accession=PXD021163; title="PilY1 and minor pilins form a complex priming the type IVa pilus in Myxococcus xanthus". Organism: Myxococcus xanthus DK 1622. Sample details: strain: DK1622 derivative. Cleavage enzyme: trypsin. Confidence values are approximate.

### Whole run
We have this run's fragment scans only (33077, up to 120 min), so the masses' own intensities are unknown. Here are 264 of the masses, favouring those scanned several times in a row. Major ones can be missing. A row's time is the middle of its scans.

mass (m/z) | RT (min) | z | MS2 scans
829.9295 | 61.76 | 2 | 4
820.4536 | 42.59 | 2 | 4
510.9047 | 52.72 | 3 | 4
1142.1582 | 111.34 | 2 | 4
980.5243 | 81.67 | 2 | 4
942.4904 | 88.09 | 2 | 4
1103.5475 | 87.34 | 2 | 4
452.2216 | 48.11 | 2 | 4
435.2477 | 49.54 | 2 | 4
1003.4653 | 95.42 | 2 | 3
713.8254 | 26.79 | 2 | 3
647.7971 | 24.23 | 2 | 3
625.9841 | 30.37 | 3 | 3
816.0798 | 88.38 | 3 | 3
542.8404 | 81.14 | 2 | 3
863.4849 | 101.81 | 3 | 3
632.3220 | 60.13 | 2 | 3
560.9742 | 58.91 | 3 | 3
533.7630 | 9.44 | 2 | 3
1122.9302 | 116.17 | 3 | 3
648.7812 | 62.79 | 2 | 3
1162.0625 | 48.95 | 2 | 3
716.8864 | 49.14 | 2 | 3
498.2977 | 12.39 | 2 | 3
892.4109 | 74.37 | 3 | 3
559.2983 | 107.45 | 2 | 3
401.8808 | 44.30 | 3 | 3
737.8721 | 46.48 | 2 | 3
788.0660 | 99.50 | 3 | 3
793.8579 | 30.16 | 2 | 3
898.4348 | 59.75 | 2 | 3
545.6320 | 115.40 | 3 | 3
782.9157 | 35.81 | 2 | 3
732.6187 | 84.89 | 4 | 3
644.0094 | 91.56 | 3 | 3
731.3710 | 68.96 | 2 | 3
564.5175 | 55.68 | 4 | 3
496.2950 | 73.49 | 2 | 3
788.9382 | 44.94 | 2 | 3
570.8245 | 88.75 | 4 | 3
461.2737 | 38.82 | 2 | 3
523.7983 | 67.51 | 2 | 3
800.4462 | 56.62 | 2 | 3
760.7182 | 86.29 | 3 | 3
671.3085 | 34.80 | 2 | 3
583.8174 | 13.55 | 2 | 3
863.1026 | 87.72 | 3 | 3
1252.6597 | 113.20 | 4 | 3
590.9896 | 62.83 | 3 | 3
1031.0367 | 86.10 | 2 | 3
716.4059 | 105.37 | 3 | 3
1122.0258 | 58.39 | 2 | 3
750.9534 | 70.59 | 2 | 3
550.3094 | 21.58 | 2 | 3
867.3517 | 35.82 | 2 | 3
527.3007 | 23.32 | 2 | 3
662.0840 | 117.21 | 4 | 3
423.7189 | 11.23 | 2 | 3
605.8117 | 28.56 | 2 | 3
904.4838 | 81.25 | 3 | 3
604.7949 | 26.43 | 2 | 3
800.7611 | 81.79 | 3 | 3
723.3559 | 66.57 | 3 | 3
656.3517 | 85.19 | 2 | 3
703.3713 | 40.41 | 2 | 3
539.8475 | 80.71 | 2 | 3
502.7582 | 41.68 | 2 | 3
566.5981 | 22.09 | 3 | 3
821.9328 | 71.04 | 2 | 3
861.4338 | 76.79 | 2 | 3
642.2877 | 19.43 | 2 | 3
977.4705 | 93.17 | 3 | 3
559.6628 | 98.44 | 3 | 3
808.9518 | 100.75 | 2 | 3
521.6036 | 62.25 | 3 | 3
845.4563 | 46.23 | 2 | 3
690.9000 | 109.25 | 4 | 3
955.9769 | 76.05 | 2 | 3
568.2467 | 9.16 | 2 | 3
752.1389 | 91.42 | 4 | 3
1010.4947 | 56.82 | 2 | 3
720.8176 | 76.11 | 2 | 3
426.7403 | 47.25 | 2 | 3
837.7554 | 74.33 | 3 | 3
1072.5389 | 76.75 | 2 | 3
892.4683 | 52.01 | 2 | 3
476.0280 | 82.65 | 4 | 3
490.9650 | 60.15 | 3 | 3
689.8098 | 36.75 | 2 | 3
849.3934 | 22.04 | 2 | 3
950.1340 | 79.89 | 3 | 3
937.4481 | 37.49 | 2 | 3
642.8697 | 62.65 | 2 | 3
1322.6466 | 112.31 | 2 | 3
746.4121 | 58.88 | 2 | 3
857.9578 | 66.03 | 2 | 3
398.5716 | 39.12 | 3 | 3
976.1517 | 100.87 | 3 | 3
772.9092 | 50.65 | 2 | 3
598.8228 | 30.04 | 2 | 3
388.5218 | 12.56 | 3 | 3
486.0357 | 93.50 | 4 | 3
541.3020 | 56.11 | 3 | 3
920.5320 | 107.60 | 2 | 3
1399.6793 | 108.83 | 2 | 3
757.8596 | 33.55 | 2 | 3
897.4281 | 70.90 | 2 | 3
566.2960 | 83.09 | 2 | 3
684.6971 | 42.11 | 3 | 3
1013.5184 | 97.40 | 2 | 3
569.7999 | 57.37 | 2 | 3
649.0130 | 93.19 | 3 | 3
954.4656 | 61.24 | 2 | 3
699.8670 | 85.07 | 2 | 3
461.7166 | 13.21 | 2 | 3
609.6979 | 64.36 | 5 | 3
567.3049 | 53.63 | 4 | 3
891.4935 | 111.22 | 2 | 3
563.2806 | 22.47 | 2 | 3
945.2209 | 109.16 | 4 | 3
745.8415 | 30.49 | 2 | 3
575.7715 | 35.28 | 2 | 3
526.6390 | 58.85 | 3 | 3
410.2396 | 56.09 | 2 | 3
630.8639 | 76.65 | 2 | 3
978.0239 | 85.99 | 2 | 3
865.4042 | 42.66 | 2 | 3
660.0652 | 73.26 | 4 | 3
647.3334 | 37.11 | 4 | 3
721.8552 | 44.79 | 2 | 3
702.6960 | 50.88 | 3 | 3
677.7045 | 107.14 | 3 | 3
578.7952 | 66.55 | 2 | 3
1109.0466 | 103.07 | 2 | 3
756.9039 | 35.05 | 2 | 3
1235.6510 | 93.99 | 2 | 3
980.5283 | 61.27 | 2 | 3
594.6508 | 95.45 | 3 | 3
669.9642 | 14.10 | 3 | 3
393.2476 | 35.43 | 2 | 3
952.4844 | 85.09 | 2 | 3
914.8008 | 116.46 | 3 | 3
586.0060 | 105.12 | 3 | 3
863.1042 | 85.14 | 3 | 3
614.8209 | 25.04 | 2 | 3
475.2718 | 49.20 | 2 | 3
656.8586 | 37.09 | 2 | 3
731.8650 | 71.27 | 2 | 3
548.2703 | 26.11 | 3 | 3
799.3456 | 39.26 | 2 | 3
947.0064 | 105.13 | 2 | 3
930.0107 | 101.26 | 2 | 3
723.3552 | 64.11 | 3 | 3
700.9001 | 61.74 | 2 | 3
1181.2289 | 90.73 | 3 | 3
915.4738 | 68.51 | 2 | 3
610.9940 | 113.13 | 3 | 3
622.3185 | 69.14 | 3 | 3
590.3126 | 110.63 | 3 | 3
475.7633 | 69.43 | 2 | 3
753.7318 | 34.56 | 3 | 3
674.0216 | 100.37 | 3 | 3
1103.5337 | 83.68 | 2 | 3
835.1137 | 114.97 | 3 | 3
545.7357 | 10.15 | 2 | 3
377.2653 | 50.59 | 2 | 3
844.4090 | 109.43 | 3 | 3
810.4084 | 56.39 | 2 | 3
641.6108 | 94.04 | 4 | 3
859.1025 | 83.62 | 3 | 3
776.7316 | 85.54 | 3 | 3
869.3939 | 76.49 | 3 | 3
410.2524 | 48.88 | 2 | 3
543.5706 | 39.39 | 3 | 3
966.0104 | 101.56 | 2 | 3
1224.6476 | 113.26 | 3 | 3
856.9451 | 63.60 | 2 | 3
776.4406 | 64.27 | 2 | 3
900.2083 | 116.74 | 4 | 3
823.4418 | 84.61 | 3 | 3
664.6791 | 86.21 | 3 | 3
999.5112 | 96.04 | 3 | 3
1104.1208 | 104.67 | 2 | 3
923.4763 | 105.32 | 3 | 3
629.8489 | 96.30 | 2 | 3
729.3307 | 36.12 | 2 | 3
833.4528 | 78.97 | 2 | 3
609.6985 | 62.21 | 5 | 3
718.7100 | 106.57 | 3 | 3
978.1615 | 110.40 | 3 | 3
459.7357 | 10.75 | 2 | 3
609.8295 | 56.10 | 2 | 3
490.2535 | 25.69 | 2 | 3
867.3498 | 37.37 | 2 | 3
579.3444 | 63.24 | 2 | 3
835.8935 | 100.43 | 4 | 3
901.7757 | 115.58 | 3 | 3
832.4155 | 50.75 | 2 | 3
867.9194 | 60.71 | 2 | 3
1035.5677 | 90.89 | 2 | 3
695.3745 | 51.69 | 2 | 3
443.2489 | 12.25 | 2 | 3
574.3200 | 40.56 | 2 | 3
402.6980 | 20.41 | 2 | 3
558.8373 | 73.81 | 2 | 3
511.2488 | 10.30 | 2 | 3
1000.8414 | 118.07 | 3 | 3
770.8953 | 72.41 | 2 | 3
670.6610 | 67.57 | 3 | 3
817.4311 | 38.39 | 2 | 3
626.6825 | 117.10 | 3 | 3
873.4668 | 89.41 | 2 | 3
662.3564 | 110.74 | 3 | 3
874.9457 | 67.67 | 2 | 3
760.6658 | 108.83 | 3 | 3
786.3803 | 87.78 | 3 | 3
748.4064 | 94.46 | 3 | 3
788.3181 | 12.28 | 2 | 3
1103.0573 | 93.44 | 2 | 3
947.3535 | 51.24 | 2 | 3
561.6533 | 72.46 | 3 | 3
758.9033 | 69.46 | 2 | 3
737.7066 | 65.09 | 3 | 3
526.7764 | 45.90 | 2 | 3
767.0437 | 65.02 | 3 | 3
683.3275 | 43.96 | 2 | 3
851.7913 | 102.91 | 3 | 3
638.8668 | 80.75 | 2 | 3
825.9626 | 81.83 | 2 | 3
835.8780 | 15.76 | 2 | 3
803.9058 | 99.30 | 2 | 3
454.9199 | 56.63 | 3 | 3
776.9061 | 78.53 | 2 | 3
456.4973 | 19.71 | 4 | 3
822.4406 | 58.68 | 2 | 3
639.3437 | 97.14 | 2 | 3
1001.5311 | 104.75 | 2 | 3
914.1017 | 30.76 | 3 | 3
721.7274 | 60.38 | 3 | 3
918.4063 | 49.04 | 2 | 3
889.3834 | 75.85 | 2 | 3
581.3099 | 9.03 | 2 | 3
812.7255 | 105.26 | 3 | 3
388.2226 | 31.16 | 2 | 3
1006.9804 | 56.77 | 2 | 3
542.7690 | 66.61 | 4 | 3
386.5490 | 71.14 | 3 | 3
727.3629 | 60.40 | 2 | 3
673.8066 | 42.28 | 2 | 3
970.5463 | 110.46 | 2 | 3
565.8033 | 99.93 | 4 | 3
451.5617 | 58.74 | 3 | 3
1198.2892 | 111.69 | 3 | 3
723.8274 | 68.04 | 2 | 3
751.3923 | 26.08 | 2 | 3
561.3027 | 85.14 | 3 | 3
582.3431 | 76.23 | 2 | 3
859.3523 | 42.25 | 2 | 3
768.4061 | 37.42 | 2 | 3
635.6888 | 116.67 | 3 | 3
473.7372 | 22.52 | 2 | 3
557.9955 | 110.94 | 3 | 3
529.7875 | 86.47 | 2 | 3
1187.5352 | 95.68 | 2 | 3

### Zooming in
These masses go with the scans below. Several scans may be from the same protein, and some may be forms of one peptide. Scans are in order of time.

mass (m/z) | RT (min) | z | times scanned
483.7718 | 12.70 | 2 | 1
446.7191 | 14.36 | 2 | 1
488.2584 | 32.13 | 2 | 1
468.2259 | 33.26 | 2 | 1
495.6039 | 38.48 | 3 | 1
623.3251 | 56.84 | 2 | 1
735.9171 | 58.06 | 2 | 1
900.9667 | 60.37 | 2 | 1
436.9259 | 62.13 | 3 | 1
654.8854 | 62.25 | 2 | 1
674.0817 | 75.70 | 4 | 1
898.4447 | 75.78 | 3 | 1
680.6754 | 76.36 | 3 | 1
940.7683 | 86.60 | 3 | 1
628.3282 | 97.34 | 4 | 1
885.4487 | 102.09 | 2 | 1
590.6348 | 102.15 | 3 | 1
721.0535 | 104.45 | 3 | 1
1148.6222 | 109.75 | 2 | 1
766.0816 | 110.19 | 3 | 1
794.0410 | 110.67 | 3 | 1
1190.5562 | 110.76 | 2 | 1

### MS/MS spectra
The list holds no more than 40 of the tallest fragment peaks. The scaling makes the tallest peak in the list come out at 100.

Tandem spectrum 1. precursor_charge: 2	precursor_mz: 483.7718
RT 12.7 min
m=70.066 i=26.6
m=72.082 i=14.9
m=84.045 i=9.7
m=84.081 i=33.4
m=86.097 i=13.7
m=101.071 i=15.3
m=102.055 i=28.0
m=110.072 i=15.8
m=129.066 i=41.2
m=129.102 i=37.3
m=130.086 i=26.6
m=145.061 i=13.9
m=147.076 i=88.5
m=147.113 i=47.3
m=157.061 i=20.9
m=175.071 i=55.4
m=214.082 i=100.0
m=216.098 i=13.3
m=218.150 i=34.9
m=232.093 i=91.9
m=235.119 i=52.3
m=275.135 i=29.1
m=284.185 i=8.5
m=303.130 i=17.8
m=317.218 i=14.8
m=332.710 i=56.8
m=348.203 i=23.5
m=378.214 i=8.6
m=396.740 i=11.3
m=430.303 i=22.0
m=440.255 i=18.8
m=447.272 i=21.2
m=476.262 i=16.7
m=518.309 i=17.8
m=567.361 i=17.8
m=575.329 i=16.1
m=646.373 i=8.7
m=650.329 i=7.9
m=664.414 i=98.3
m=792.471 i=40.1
Marked peaks:
| m/z | ion |
|---|---|
| 70.066 | Imm-P |
| 72.082 | Imm-V |
| 84.081 | Imm-K-NH3 |
| 86.097 | Imm-L/I |
| 101.071 | int. GA-CO |
| 110.072 | Imm-H |
| 129.066 | int. GA |
| 129.102 | y1-H2O |
| 130.086 | y1-NH3 |
| 145.061 | int. SG |
| 147.076 | a2 |
| 147.113 | y1 |
| 157.061 | b2-H2O |
| 175.071 | b2 |
| 214.082 | b3-H2O |
| 216.098 | int. SGA |
| 218.150 | y2 |
| 232.093 | b3 |
| 235.119 | int. PH |
| 275.135 | a4 |
| 284.185 | y5++ |
| 303.130 | b4 |
| 317.218 | y3 |
| 332.710 | y6++ |
| 348.203 | int. PHL |
| 396.740 | y8++ |
| 430.303 | y4 |
| 440.255 | y9++ |
| 447.272 | int. PHLV |
| 518.309 | int. PHLVA |
| 567.361 | y5 |
| 650.329 | b7 |
| 664.414 | y6 |
| 792.471 | y8 |
Leading candidate: SSGAPHLVAK (confidence 99%)

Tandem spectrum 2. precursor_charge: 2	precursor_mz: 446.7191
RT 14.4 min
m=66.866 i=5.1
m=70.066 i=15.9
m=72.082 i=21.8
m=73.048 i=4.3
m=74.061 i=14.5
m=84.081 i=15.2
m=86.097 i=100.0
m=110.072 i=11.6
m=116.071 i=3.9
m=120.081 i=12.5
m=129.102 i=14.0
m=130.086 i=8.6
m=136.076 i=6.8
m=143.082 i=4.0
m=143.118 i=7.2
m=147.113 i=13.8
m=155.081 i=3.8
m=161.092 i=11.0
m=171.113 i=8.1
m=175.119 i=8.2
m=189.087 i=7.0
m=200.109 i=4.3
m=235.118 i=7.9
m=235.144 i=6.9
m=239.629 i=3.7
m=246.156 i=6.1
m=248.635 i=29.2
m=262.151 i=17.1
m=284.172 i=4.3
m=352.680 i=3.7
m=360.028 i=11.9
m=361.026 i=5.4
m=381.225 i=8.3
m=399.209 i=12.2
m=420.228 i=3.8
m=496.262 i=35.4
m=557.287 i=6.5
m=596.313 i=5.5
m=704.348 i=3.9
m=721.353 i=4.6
Marked peaks:
| m/z | ion |
|---|---|
| 74.061 | a1 |
| 84.081 | Imm-K-NH3 |
| 110.072 | Imm-H |
| 120.081 | Imm-F |
| 129.102 | y1-H2O |
| 130.086 | y1-NH3 |
| 147.113 | y1 |
| 161.092 | a2 |
| 189.087 | b2 |
| 352.680 | y6++ |
| 420.228 | y4 |
| 557.287 | y5 |
| 704.348 | y6 |
Leading candidate: TSFHMAAK (confidence 99%)

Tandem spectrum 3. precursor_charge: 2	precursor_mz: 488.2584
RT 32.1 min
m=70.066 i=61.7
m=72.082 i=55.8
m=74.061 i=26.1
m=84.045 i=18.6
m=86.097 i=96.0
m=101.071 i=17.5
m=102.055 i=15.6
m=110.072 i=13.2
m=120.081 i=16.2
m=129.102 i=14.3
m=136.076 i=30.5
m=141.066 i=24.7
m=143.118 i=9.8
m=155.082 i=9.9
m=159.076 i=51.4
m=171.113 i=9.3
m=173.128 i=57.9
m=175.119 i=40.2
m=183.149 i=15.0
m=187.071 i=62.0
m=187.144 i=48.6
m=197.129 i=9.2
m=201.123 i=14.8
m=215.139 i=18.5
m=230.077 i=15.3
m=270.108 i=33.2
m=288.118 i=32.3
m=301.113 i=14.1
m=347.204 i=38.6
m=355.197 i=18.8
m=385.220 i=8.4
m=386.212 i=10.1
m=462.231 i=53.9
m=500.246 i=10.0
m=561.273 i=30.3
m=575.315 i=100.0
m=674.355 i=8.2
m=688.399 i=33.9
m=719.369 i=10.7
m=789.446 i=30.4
Marked peaks:
| m/z | ion |
|---|---|
| 74.061 | Imm-T |
| 84.045 | Imm-E-H2O |
| 86.097 | Imm-L/I |
| 102.055 | Imm-E |
| 159.076 | a2 |
| 175.119 | y1 |
| 187.071 | b2 |
| 187.144 | int. TL-CO |
| 197.129 | int. TL-H2O |
| 215.139 | int. TL |
| 270.108 | b3-H2O |
| 288.118 | b3 |
| 347.204 | y3 |
| 462.231 | y4 |
| 575.315 | y5 |
| 688.399 | y6 |
| 789.446 | y7 |
Leading candidate: GETLLDTAR (confidence 99%)

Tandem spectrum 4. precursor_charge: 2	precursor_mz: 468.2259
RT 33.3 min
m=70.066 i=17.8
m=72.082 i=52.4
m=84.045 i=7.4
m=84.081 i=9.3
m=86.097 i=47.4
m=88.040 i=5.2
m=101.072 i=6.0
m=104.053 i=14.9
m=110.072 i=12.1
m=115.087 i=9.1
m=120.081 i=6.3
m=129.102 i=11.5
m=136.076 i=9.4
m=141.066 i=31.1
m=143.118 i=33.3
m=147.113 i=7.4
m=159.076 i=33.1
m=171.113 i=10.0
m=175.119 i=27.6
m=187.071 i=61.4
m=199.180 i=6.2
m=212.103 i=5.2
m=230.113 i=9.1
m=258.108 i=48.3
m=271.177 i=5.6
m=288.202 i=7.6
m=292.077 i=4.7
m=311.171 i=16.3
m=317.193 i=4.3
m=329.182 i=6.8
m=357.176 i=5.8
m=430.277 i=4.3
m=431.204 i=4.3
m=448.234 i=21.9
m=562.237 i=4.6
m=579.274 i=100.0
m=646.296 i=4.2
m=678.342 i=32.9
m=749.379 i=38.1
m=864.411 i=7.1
Marked peaks:
| m/z | ion |
|---|---|
| 72.082 | Imm-V |
| 86.097 | Imm-L/I |
| 88.040 | Imm-D |
| 104.053 | Imm-M |
| 143.118 | int. AV-CO |
| 159.076 | a2 |
| 171.113 | int. AV |
| 175.119 | y1 |
| 187.071 | b2 |
| 230.113 | a3 |
| 258.108 | b3 |
| 271.177 | y2-NH3 |
| 288.202 | y2 |
| 292.077 | int. MC(+57.02) |
| 329.182 | a4 |
| 357.176 | b4 |
| 431.204 | y3-NH3 |
| 448.234 | y3 |
| 579.274 | y4 |
| 678.342 | y5 |
| 749.379 | y6 |
| 864.411 | y7 |
Leading candidate: ADAVMC(+57.02)LR (confidence 99%)

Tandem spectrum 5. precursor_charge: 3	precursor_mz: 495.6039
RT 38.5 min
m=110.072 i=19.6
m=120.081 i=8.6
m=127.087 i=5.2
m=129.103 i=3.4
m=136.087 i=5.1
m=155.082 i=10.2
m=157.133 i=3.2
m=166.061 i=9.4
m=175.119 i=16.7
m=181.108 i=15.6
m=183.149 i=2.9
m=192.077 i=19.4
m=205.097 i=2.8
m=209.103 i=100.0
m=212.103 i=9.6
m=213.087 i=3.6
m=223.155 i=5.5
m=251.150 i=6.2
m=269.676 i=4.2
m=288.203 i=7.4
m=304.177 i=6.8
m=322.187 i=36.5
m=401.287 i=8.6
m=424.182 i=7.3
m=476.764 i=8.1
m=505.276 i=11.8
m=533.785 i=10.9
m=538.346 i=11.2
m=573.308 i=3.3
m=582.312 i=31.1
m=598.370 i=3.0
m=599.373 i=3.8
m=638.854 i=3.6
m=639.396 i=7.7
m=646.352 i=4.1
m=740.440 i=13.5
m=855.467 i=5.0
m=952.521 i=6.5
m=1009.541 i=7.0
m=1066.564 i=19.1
Marked peaks:
| m/z | ion |
|---|---|
| 110.072 | Imm-H |
| 127.087 | int. PG-CO |
| 155.082 | int. PG |
| 175.119 | y1 |
| 181.108 | a2 |
| 209.103 | b2 |
| 212.103 | int. PGG |
| 213.087 | int. PD |
| 223.155 | int. HL-CO |
| 251.150 | int. HL |
| 269.676 | y4++ |
| 288.203 | y2 |
| 304.177 | b3-H2O |
| 322.187 | b3 |
| 401.287 | y3 |
| 424.182 | int. PGGPD |
| 476.764 | y8++ |
| 505.276 | y9++ |
| 533.785 | y10++ |
| 538.346 | y4 |
| 573.308 | y11-H2O++ |
| 582.312 | y11++ |
| 638.854 | y12++ |
| 639.396 | y5 |
| 740.440 | y6 |
| 855.467 | y7 |
| 952.521 | y8 |
| 1009.541 | y9 |
| 1066.564 | y10 |
Leading candidate: AHLPGGPDTTHLLR (confidence 99%)

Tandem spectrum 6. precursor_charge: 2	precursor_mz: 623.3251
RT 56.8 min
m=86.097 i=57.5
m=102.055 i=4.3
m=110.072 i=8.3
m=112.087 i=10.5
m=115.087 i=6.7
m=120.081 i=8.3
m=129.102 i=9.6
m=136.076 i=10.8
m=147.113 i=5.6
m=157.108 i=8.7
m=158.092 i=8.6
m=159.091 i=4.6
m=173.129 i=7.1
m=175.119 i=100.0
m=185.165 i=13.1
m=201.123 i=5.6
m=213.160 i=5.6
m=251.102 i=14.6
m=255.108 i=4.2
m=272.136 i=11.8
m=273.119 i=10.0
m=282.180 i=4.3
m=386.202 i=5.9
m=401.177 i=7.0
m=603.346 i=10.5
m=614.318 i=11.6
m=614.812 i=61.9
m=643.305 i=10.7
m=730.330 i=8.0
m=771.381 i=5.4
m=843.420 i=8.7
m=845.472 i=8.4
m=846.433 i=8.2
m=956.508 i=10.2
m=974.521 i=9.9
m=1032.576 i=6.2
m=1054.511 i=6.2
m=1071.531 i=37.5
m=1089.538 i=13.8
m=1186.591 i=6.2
Marked peaks:
| m/z | ion |
|---|---|
| 86.097 | Imm-L/I |
| 102.055 | Imm-E |
| 112.087 | Imm-R-NH3 |
| 157.108 | y1-H2O |
| 158.092 | y1-NH3 |
| 173.129 | int. SL-CO |
| 175.119 | y1 |
| 201.123 | int. SL |
| 255.108 | b2-NH3 |
| 272.136 | b2 |
| 273.119 | y2-NH3 |
| 386.202 | y3-NH3 |
| 401.177 | b3 |
| 603.346 | y5 |
| 614.318 | precursor-H2O++ |
| 614.812 | precursor-NH3++ |
| 643.305 | b5 |
| 730.330 | b6 |
| 843.420 | b7 |
| 845.472 | y7 |
| 956.508 | b8 |
| 974.521 | y8 |
| 1054.511 | b9-NH3 |
| 1071.531 | b9 |
| 1089.538 | y9 |
Leading candidate: RDELESLLDR (confidence 99%)

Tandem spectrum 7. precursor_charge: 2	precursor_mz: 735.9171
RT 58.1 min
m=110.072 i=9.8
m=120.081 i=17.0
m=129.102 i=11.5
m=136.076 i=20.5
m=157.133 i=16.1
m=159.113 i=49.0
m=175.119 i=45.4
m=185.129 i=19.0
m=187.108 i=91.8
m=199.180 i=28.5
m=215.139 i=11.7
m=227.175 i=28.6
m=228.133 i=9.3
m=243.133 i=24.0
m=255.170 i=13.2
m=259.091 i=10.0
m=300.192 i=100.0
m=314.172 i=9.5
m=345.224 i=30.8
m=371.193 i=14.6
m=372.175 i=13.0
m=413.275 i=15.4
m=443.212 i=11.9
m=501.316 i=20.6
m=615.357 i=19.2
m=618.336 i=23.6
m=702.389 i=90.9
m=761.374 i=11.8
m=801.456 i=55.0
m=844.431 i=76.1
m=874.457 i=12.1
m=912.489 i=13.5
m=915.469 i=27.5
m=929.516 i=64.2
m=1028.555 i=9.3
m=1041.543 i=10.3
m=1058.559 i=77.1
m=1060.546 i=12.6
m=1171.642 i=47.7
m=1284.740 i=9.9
Marked peaks:
| m/z | ion |
|---|---|
| 159.113 | a2 |
| 175.119 | y1 |
| 187.108 | b2 |
| 199.180 | int. IL-CO |
| 215.139 | int. LE-CO |
| 227.175 | int. IL |
| 228.133 | int. QV |
| 243.133 | int. LE |
| 300.192 | b3 |
| 345.224 | y3 |
| 371.193 | int. LEQ |
| 413.275 | b4 |
| 501.316 | y5 |
| 615.357 | y6 |
| 702.389 | y7 |
| 801.456 | y8 |
| 912.489 | y9-NH3 |
| 929.516 | y9 |
| 1058.559 | y10 |
| 1171.642 | y11 |
Leading candidate: SVILEQVSNGVAVR (confidence 99%)

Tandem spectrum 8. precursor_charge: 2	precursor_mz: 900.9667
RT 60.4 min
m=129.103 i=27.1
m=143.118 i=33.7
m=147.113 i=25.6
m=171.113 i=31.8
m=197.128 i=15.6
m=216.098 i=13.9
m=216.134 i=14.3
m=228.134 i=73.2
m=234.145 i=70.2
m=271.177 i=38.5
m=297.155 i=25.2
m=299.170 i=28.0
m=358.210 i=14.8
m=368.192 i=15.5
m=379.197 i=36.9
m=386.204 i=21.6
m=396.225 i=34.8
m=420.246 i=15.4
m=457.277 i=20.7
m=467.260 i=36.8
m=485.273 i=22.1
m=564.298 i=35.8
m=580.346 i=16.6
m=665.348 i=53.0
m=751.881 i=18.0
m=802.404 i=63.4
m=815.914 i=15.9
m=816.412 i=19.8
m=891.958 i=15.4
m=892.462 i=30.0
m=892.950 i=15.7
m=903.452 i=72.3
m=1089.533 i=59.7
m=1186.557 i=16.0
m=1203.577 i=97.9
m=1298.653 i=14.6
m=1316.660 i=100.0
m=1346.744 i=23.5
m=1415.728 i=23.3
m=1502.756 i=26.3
Marked peaks:
| m/z | ion |
|---|---|
| 129.103 | y1-H2O |
| 143.118 | a2 |
| 147.113 | y1 |
| 171.113 | b2 |
| 216.098 | int. GAS |
| 216.134 | y2-H2O |
| 228.134 | b3 |
| 234.145 | y2 |
| 271.177 | a4 |
| 299.170 | b4 |
| 358.210 | a5 |
| 368.192 | b5-H2O |
| 386.204 | b5 |
| 420.246 | y4 |
| 457.277 | a6 |
| 467.260 | b6-H2O |
| 485.273 | b6 |
| 564.298 | y6 |
| 580.346 | b7-H2O |
| 665.348 | y7 |
| 751.881 | y14++ |
| 802.404 | y8 |
| 815.914 | y16++ |
| 816.412 | y16++ isotope |
| 891.958 | precursor-H2O++ |
| 892.462 | precursor-H2O++ isotope |
| 903.452 | y9 |
| 1089.533 | y10 |
| 1186.557 | y11-NH3 |
| 1203.577 | y11 |
| 1298.653 | y12-H2O |
| 1316.660 | y12 |
| 1415.728 | y13 |
| 1502.756 | y14 |
Leading candidate: GLGASVLNWTHTGSSVSK (confidence 99%)

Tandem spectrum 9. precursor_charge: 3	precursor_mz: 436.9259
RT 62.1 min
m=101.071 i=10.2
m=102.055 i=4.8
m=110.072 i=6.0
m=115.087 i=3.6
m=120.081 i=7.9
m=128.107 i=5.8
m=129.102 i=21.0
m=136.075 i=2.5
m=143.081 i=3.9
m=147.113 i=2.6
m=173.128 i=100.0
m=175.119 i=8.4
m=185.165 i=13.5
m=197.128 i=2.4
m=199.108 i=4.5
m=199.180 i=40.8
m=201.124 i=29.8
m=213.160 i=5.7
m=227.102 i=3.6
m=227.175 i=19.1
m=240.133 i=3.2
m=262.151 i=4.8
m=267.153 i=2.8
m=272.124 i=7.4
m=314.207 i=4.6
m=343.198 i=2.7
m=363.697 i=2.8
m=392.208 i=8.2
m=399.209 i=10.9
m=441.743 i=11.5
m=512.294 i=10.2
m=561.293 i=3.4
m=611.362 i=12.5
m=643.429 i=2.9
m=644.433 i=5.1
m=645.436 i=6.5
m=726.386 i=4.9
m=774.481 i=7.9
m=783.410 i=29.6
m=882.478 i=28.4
Marked peaks:
| m/z | ion |
|---|---|
| 110.072 | Imm-H |
| 173.128 | a2 |
| 175.119 | y1 |
| 185.165 | int. VL-CO |
| 199.180 | int. LI-CO |
| 201.124 | b2 |
| 213.160 | int. VL |
| 227.175 | int. LI |
| 262.151 | y2 |
| 272.124 | int. VGD |
| 314.207 | b3 |
| 363.697 | y6++ |
| 392.208 | y7++ |
| 399.209 | y3 |
| 441.743 | y8++ |
| 512.294 | y4 |
| 611.362 | y5 |
| 726.386 | y6 |
| 783.410 | y7 |
| 882.478 | y8 |
Leading candidate: TVLIVGDVLHSR (confidence 99%)

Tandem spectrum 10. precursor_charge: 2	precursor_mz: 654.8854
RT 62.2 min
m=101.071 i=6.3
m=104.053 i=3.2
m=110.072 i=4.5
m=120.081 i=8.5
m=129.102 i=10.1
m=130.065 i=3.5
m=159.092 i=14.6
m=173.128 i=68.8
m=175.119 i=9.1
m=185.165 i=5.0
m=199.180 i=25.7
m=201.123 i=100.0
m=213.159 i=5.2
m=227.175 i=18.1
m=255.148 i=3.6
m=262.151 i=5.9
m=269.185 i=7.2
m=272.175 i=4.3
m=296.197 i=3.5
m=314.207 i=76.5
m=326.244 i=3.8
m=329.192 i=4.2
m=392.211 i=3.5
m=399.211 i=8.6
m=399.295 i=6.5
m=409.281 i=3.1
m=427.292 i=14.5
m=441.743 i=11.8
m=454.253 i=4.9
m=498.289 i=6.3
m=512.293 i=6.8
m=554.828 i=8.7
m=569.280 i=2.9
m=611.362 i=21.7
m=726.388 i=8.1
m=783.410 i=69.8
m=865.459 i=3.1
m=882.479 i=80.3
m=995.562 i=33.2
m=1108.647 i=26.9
Same neutral mass as scan 9, in a different charge state and at about the same time. Recurring here: that scan's y3, y4, y5, y6, y7, y7++, y8 and y8++.
Marked peaks:
| m/z | ion |
|---|---|
| 110.072 | Imm-H |
| 173.128 | a2 |
| 175.119 | y1 |
| 185.165 | int. VL-CO |
| 199.180 | int. LI-CO |
| 201.123 | b2 |
| 213.159 | int. VL |
| 227.175 | int. LI |
| 262.151 | y2 |
| 296.197 | b3-H2O |
| 314.207 | b3 |
| 326.244 | int. VLI |
| 392.211 | y7++ |
| 399.211 | y3 |
| 399.295 | a4 |
| 409.281 | b4-H2O |
| 427.292 | b4 |
| 441.743 | y8++ |
| 498.289 | y9++ |
| 512.293 | y4 |
| 554.828 | y10++ |
| 611.362 | y5 |
| 726.388 | y6 |
| 783.410 | y7 |
| 865.459 | y8-NH3 |
| 882.479 | y8 |
| 995.562 | y9 |
| 1108.647 | y10 |
Leading candidate: TVLIVGDVLHSR (confidence 99%)

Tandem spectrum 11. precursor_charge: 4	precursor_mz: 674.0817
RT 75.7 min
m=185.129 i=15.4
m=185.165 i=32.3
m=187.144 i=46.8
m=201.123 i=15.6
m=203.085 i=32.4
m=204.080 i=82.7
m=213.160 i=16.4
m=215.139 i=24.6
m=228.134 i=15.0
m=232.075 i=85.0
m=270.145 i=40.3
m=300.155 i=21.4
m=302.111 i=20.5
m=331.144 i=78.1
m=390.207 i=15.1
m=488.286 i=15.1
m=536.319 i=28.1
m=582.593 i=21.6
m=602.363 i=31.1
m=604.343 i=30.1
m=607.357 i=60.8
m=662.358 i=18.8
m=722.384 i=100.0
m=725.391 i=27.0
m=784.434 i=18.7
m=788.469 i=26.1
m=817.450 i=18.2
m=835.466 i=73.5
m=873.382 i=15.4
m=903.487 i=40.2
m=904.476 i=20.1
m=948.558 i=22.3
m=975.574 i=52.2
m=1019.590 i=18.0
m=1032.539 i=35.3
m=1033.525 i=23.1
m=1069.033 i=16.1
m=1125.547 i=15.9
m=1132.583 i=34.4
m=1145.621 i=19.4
Marked peaks:
| m/z | ion |
|---|---|
| 185.129 | int. AL |
| 185.165 | int. VI-CO |
| 187.144 | int. TL-CO |
| 204.080 | a2 |
| 213.160 | int. VI |
| 215.139 | int. TL |
| 228.134 | int. IN |
| 232.075 | b2 |
| 300.155 | int. LDA |
| 331.144 | b3 |
| 536.319 | y4 |
| 582.593 | b17+++ |
| 607.357 | y5 |
| 722.384 | y6 |
| 817.450 | y7-H2O |
| 835.466 | y7 |
| 873.382 | b17++ |
| 948.558 | y8 |
| 1019.590 | y9 |
| 1125.547 | y21++ |
Leading candidate: C(+57.02)AVINAGDGTHEHPSQALLDAFTLR (confidence 90%)
Apparently also in the isolation window: AMLEDIATLTGGR (2+), giving b2 203.085, y4 390.207, y6 604.343, y9 903.487, y10 1032.539, y11 1145.621

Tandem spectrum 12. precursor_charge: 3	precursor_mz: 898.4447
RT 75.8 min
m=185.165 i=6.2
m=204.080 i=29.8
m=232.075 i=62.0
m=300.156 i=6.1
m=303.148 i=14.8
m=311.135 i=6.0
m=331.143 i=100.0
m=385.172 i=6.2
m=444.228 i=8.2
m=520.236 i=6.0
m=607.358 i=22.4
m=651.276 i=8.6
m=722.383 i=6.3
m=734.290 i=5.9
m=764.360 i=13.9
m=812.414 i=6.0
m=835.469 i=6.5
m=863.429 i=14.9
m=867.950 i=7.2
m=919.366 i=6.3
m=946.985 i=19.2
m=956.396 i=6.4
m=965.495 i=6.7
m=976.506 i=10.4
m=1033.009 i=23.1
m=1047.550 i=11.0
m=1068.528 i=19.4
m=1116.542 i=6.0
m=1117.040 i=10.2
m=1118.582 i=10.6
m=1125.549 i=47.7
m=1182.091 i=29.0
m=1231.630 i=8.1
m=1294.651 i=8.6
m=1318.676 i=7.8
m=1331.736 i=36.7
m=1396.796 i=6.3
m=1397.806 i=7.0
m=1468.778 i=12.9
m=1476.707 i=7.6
Same neutral mass as scan 11, in a different charge state and at about the same time. Shared peaks include scan 11's b2, b3, y5, y6, y7 and y21++.
Marked peaks:
| m/z | ion |
|---|---|
| 204.080 | a2 |
| 232.075 | b2 |
| 300.156 | int. LDA |
| 303.148 | a3 |
| 331.143 | b3 |
| 444.228 | b4 |
| 607.358 | y5 |
| 722.383 | y6 |
| 835.469 | y7 |
| 867.950 | y15++ |
| 946.985 | y17++ |
| 1033.009 | y19++ |
| 1068.528 | y20++ |
| 1116.542 | y21-H2O++ |
| 1117.040 | y21-NH3++ |
| 1125.549 | y21++ |
| 1182.091 | y22++ |
| 1231.630 | y23++ |
| 1331.736 | y12 |
Leading candidate: C(+57.02)AVINAGDGTHEHPSQALLDAFTLR (confidence 99%)

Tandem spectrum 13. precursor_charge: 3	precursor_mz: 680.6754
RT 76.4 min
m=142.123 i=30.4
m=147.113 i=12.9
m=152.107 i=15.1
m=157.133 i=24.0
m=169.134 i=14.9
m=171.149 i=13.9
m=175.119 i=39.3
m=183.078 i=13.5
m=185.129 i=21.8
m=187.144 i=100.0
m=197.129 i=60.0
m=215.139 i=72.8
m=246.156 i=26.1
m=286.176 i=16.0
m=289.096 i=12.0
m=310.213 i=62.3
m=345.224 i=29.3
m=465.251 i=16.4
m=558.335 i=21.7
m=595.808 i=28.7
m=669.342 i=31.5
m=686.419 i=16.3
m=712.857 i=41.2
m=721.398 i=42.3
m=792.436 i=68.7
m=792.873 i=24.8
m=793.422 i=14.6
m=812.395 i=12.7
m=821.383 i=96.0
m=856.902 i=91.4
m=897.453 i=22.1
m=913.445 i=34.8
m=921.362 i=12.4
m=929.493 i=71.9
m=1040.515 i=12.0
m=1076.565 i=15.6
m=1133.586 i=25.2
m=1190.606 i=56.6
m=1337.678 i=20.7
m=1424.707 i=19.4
Marked peaks:
| m/z | ion |
|---|---|
| 157.133 | int. LA-CO |
| 175.119 | y1 |
| 185.129 | int. LA |
| 187.144 | a2 |
| 197.129 | b2-H2O |
| 215.139 | b2 |
| 286.176 | int. TLA |
| 289.096 | int. AGC(+57.02) |
| 310.213 | b3-H2O |
| 345.224 | y3 |
| 465.251 | y8++ |
| 558.335 | y5 |
| 595.808 | y11++ |
| 669.342 | y12++ |
| 712.857 | y13++ |
| 721.398 | y6 |
| 792.436 | y7 |
| 792.873 | y14++ |
| 821.383 | y15++ |
| 856.902 | y16++ |
| 913.445 | y17++ |
| 929.493 | y8 |
| 1076.565 | y9 |
| 1133.586 | y10 |
| 1190.606 | y11 |
| 1337.678 | y12 |
| 1424.707 | y13 |
Leading candidate: LTLAGC(+57.02)SFGGFHAYNVGLR (confidence 99%)

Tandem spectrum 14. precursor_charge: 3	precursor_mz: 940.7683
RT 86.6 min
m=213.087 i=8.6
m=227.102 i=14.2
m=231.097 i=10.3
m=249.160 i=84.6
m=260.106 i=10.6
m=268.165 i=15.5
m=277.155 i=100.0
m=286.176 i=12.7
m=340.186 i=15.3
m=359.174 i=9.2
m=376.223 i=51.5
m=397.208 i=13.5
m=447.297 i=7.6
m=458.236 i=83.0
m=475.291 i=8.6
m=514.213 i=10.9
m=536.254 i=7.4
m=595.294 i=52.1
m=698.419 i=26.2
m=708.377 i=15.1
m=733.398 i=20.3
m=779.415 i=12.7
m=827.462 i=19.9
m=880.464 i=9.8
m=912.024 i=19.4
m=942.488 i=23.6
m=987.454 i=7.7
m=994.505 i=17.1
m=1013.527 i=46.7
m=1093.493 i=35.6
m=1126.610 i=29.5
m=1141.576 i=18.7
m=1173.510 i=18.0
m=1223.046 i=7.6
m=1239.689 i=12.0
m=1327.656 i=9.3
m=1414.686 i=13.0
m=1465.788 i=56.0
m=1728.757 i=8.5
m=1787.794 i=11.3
Marked peaks:
| m/z | ion |
|---|---|
| 213.087 | int. PD |
| 249.160 | a2 |
| 260.106 | int. VC(+57.02) |
| 277.155 | b2 |
| 359.174 | int. VVC(+57.02) |
| 376.223 | b3 |
| 447.297 | a4 |
| 458.236 | y4 |
| 475.291 | b4 |
| 514.213 | int. PDSVD |
| 595.294 | y5 |
| 708.377 | y6 |
| 779.415 | y7 |
| 880.464 | y8 |
| 987.454 | y17++ |
| 994.505 | y9 |
| 1093.493 | y19++ |
| 1141.576 | y10 |
| 1173.510 | y20++ |
| 1223.046 | y21++ |
| 1327.656 | y11 |
| 1414.686 | y12 |
| 1787.794 | y15 |
Leading candidate: YIVVC(+57.02)PDSVDEESWFNTAIHPADR (confidence 99%)
Apparently also in the isolation window: AITEPELLADEPALELR (2+), giving b3 286.176, y6 698.419, y7 827.462, y8 942.488, y9 1013.527, y10 1126.610, y11 1239.689, y13 1465.788

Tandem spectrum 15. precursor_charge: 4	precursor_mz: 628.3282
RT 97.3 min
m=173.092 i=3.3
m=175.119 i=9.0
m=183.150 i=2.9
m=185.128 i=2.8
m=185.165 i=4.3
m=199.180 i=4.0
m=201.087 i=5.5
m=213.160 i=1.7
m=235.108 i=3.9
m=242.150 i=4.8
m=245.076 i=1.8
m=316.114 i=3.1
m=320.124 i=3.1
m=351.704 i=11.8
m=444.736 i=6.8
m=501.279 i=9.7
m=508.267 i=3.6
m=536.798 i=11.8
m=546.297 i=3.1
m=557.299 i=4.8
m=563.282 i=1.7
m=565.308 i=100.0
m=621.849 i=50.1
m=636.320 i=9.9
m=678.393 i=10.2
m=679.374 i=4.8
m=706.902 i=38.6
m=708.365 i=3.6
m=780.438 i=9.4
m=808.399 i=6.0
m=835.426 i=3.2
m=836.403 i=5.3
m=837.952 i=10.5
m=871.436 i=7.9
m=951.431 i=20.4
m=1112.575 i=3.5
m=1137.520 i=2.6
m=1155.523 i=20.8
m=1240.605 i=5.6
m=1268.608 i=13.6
Marked peaks:
| m/z | ion |
|---|---|
| 173.092 | int. AE-CO |
| 175.119 | y1 |
| 185.128 | int. AI |
| 201.087 | int. AE |
| 242.150 | int. IGA |
| 245.076 | int. ED |
| 316.114 | int. AED |
| 320.124 | int. DFG |
| 351.704 | y6++ |
| 444.736 | y8++ |
| 501.279 | y9++ |
| 508.267 | b4 |
| 536.798 | y10++ |
| 546.297 | y5 |
| 565.308 | y11++ |
| 621.849 | y12++ |
| 636.320 | b5 |
| 678.393 | y13++ |
| 706.902 | y14++ |
| 780.438 | y15++ |
| 836.403 | b7 |
| 837.952 | y16++ |
| 871.436 | y8-NH3 |
| 951.431 | b8 |
| 1112.575 | y11-NH3 |
| 1137.520 | b10-H2O |
| 1155.523 | b10 |
| 1240.605 | a11 |
| 1268.608 | b11 |
Leading candidate: GRFFQAEDFGLIGAIADRVQSGR (confidence 99%)

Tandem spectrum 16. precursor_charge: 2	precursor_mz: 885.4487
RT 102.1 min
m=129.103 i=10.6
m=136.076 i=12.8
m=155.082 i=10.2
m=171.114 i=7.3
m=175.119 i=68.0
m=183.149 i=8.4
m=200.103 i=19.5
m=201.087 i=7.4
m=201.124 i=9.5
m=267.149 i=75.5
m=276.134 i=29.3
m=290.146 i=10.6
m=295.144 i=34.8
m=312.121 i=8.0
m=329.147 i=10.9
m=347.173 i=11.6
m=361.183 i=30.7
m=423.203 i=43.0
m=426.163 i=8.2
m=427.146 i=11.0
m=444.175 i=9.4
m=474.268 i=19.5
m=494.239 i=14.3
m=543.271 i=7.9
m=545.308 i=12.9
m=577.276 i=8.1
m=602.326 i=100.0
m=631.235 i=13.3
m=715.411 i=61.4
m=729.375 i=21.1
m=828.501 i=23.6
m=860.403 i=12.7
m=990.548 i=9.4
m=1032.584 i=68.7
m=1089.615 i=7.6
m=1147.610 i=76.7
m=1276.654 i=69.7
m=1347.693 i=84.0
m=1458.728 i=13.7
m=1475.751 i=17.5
Marked peaks:
| m/z | ion |
|---|---|
| 171.114 | int. GL |
| 175.119 | y1 |
| 200.103 | int. QA |
| 201.087 | int. AE |
| 267.149 | a2 |
| 276.134 | int. FQ |
| 290.146 | y2 |
| 295.144 | b2 |
| 329.147 | int. QAE |
| 347.173 | int. FQA |
| 361.183 | y3 |
| 423.203 | b3 |
| 444.175 | int. QAED |
| 474.268 | y4 |
| 494.239 | b4 |
| 545.308 | y5 |
| 602.326 | y6 |
| 715.411 | y7 |
| 729.375 | y14-H2O++ |
| 828.501 | y8 |
| 1032.584 | y10 |
| 1147.610 | y11 |
| 1276.654 | y12 |
| 1347.693 | y13 |
| 1458.728 | y14-NH3 |
| 1475.751 | y14 |
Leading candidate: FFQAEDFGLIGAIADR (confidence 99%)

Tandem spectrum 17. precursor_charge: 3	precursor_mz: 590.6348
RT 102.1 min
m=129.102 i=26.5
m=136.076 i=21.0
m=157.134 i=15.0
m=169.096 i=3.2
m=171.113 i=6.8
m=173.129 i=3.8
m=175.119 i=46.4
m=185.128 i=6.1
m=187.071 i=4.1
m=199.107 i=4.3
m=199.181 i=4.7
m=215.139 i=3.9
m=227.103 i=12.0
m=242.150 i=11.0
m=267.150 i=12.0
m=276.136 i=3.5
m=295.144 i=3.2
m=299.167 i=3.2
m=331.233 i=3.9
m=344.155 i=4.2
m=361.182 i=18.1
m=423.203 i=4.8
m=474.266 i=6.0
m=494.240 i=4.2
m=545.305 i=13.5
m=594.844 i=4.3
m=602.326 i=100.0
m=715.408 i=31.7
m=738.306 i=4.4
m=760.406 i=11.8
Same neutral mass as scan 16, at another charge and at about the same time. Recurring here: that scan's b3, b4, y1, y3, y4, y5, y6 and y7.
Marked peaks:
| m/z | ion |
|---|---|
| 157.134 | int. AI-CO |
| 171.113 | int. GL |
| 175.119 | y1 |
| 185.128 | int. AI |
| 187.071 | int. AD |
| 242.150 | int. IGA |
| 267.150 | a2 |
| 276.136 | int. FQ |
| 295.144 | b2 |
| 344.155 | y3-NH3 |
| 361.182 | y3 |
| 423.203 | b3 |
| 474.266 | y4 |
| 494.240 | b4 |
| 545.305 | y5 |
| 602.326 | y6 |
| 715.408 | y7 |
| 738.306 | b6 |
Leading candidate: FFQAEDFGLIGAIADR (confidence 99%)

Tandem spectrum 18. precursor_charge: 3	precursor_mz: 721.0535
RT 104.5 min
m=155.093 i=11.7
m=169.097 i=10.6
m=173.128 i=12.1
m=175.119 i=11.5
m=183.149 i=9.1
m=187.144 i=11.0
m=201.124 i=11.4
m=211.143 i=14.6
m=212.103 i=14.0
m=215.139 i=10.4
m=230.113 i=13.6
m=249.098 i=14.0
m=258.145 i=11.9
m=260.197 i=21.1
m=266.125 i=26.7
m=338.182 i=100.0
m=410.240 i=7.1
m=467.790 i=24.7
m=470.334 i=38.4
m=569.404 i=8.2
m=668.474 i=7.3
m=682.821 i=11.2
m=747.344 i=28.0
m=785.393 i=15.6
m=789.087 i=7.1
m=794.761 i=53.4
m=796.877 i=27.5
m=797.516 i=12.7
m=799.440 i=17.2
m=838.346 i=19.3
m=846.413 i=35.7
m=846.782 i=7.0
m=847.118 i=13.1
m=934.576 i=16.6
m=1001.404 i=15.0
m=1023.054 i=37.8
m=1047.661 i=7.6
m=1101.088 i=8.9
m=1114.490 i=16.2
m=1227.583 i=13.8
Marked peaks:
| m/z | ion |
|---|---|
| 183.149 | int. PL-CO |
| 187.144 | y3++ |
| 211.143 | int. PL |
| 249.098 | b2-NH3 |
| 260.197 | y2 |
| 266.125 | b2 |
| 467.790 | y8++ |
| 470.334 | y4 |
| 569.404 | y5 |
| 668.474 | y6 |
| 682.821 | b10++ |
| 747.344 | b11++ |
| 796.877 | b12++ |
| 797.516 | y7 |
| 838.346 | b6 |
| 846.413 | b13++ |
| 934.576 | y8 |
| 1001.404 | b7 |
| 1047.661 | y9 |
| 1114.490 | b8 |
| 1227.583 | b9 |
Leading candidate: HQQWEEYLLHEVVPLLK (confidence 99%)

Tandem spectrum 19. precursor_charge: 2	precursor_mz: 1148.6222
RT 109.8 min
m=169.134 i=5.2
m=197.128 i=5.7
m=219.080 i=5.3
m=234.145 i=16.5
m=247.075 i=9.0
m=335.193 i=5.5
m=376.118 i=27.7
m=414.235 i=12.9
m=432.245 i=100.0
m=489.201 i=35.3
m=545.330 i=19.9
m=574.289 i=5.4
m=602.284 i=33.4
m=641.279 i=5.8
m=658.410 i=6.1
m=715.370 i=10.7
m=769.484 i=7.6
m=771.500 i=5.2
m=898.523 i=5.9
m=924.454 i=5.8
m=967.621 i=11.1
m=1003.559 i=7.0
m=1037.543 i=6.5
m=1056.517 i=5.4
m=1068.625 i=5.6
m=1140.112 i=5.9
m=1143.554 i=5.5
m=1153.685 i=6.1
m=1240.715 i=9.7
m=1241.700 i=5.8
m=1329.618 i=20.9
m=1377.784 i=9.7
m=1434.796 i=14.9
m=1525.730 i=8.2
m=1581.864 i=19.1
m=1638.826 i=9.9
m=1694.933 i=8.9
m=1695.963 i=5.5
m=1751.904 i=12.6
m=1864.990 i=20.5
Marked peaks:
| m/z | ion |
|---|---|
| 169.134 | int. PV-CO |
| 197.128 | int. PV |
| 219.080 | a2 |
| 234.145 | y2 |
| 247.075 | b2 |
| 335.193 | y3 |
| 376.118 | b3 |
| 414.235 | y4-H2O |
| 432.245 | y4 |
| 489.201 | b4 |
| 545.330 | y5 |
| 574.289 | a5 |
| 602.284 | b5 |
| 658.410 | y6 |
| 715.370 | b6 |
| 771.500 | y7 |
| 967.621 | y9 |
| 1056.517 | b9 |
| 1140.112 | precursor-NH3++ |
| 1143.554 | b10 |
| 1153.685 | y11 |
| 1240.715 | y12 |
| 1329.618 | b12 |
| 1377.784 | y13 |
| 1434.796 | y14 |
| 1525.730 | b14 |
| 1581.864 | y15 |
| 1638.826 | b15 |
| 1694.933 | y16 |
| 1751.904 | b16 |
| 1864.990 | b17 |
Leading candidate: DMELLIFGHSGEPVLLLPTSK (confidence 99%)

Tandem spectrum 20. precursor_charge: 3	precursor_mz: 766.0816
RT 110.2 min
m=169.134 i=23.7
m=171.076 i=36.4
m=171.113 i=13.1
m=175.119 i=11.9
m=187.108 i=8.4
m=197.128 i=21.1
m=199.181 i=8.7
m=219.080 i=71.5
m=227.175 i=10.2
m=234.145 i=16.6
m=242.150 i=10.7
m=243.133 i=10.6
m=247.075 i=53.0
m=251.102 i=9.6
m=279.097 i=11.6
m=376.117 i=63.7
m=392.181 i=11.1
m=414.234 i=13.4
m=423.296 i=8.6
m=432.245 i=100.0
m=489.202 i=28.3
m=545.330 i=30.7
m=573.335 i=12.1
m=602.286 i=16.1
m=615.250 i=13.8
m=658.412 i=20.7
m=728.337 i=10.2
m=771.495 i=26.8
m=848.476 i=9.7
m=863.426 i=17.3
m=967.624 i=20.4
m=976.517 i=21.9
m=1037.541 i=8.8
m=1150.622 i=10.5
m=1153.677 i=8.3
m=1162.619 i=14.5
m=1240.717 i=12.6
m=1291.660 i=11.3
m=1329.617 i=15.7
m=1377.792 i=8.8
The same neutral mass as scan 19, in a different charge state and at about the same time. The peaks in common include scan 19's y2, y4, y5, y6, y7, y9, y11 and y12.
Marked peaks:
| m/z | ion |
|---|---|
| 169.134 | int. PV-CO |
| 197.128 | int. PV |
| 199.181 | int. LL-CO |
| 219.080 | a2 |
| 227.175 | int. LL |
| 234.145 | y2 |
| 243.133 | int. EL |
| 247.075 | b2 |
| 376.117 | b3 |
| 414.234 | y4-H2O |
| 423.296 | int. PVLL |
| 432.245 | y4 |
| 489.202 | b4 |
| 545.330 | y5 |
| 602.286 | b5 |
| 658.412 | y6 |
| 771.495 | y7 |
| 967.624 | y9 |
| 1153.677 | y11 |
| 1240.717 | y12 |
| 1329.617 | b12 |
Leading candidate: DMELLIFGHSGEPVLLLPTSK (confidence 99%)

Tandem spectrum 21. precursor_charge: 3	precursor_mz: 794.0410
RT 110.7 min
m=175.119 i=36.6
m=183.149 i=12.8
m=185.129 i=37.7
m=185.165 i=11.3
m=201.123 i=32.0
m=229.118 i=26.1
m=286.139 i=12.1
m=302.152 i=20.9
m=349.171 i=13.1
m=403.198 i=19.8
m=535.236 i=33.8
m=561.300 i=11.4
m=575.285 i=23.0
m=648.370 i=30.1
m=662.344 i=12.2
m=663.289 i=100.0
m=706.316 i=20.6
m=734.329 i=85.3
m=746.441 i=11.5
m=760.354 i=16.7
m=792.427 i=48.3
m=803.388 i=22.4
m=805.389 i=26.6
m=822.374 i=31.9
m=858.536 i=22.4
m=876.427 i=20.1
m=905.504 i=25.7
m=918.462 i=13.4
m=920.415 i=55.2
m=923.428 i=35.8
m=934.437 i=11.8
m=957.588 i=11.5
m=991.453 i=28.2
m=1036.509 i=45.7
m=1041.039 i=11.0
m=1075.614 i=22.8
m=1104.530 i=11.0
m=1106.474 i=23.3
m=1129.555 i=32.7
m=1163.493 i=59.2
Marked peaks:
| m/z | ion |
|---|---|
| 185.129 | int. AL |
| 201.123 | a2 |
| 229.118 | b2 |
| 286.139 | int. LGD |
| 302.152 | int. AMV |
| 349.171 | y3 |
| 535.236 | y5 |
| 575.285 | int. PTYAAA |
| 663.289 | y7 |
| 734.329 | y8 |
| 803.388 | b8 |
| 920.415 | y9 |
| 934.437 | b9 |
| 991.453 | y10 |
| 1104.530 | b11 |
| 1106.474 | y11 |
| 1163.493 | y12 |
Leading candidate: LDPTYAAAMVALGDAWAGAGESDK (confidence 99%)

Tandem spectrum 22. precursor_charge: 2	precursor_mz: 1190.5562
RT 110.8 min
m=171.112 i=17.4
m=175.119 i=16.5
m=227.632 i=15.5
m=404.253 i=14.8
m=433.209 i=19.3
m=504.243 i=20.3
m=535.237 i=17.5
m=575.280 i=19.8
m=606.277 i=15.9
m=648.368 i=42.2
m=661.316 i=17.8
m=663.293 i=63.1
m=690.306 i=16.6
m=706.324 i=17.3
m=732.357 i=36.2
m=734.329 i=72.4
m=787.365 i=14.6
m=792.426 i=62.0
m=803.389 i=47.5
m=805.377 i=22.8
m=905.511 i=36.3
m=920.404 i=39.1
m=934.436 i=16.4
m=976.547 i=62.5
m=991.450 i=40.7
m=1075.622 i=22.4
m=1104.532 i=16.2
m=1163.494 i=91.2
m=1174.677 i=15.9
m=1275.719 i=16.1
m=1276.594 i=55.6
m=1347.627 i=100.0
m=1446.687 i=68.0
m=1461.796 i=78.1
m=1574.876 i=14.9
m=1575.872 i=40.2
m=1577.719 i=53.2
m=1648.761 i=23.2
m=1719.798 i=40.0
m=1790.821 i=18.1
The same neutral mass as scan 21, at another charge and at about the same time. The peaks in common include that scan's b9, b11, y5, y7, y8, y9, y10 and y12.
Marked peaks:
| m/z | ion |
|---|---|
| 171.112 | int. VA |
| 433.209 | int. PTYA |
| 504.243 | int. PTYAA |
| 535.237 | y5 |
| 575.280 | int. PTYAAA |
| 606.277 | y6 |
| 661.316 | b6 |
| 663.293 | y7 |
| 732.357 | b7 |
| 734.329 | y8 |
| 803.389 | b8 |
| 920.404 | y9 |
| 934.436 | b9 |
| 991.450 | y10 |
| 1104.532 | b11 |
| 1163.494 | y12 |
| 1276.594 | y13 |
| 1347.627 | y14 |
| 1446.687 | y15 |
| 1577.719 | y16 |
| 1648.761 | y17 |
| 1719.798 | y18 |
| 1790.821 | y19 |
Leading candidate: LDPTYAAAMVALGDAWAGAGESDK (confidence 99%)

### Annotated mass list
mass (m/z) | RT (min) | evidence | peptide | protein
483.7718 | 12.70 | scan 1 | SSGAPHLVAK | pyrB
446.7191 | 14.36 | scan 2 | TSFHMAAK | pyrB
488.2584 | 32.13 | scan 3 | GETLLDTAR | pyrB
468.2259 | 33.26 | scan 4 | ADAVMC(+57.02)LR | pyrB
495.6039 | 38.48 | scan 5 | AHLPGGPDTTHLLR | pyrB
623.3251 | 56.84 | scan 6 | RDELESLLDR | pyrB
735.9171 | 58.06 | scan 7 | SVILEQVSNGVAVR | pyrB
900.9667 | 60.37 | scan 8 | GLGASVLNWTHTGSSVSK | pyrB
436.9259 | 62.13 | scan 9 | TVLIVGDVLHSR | pyrB
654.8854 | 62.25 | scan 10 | TVLIVGDVLHSR | pyrB
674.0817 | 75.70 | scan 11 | C(+57.02)AVINAGDGTHEHPSQALLDAFTLR | pyrB
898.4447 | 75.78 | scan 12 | C(+57.02)AVINAGDGTHEHPSQALLDAFTLR | pyrB
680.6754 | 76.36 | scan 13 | LTLAGC(+57.02)SFGGFHAYNVGLR | Esterase (Q1CWT9)
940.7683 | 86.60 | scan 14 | YIVVC(+57.02)PDSVDEESWFNTAIHPADR | Esterase (Q1CWT9)
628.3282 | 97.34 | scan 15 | GRFFQAEDFGLIGAIADRVQSGR | Esterase (Q1CWT9)
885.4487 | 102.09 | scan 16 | FFQAEDFGLIGAIADR | Esterase (Q1CWT9)
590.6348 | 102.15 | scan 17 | FFQAEDFGLIGAIADR | Esterase (Q1CWT9)
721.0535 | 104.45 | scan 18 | HQQWEEYLLHEVVPLLK | Esterase (Q1CWT9)
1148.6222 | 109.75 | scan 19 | DMELLIFGHSGEPVLLLPTSK | Esterase (Q1CWT9)
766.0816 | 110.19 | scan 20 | DMELLIFGHSGEPVLLLPTSK | Esterase (Q1CWT9)
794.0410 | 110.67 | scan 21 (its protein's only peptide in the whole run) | LDPTYAAAMVALGDAWAGAGESDK | Tetratricopeptide repeat protein (Q1DCX3) (rests on one peptide)
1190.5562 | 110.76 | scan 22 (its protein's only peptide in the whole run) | LDPTYAAAMVALGDAWAGAGESDK | Tetratricopeptide repeat protein (Q1DCX3) (rests on one peptide)

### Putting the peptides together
- Scans 1, 2, 3, 4, 5, 6, 7, 8, 9, 10, 11 and 12: 10 peptides of Aspartate carbamoyltransferase catalytic subunit (pyrB, Q1D6L9). These scans cover residues 12-21, 24-37, 54-88, 104-113, 117-141, 151-162, 209-216 and 275-288 of its 297 residues.
- Scans 13, 14, 15, 16, 17, 18, 19 and 20: 6 peptides of Esterase (MXAN_7021, Q1CWT9). These scans cover residues 16-83, 87-103 and 111-129 of its 237 residues.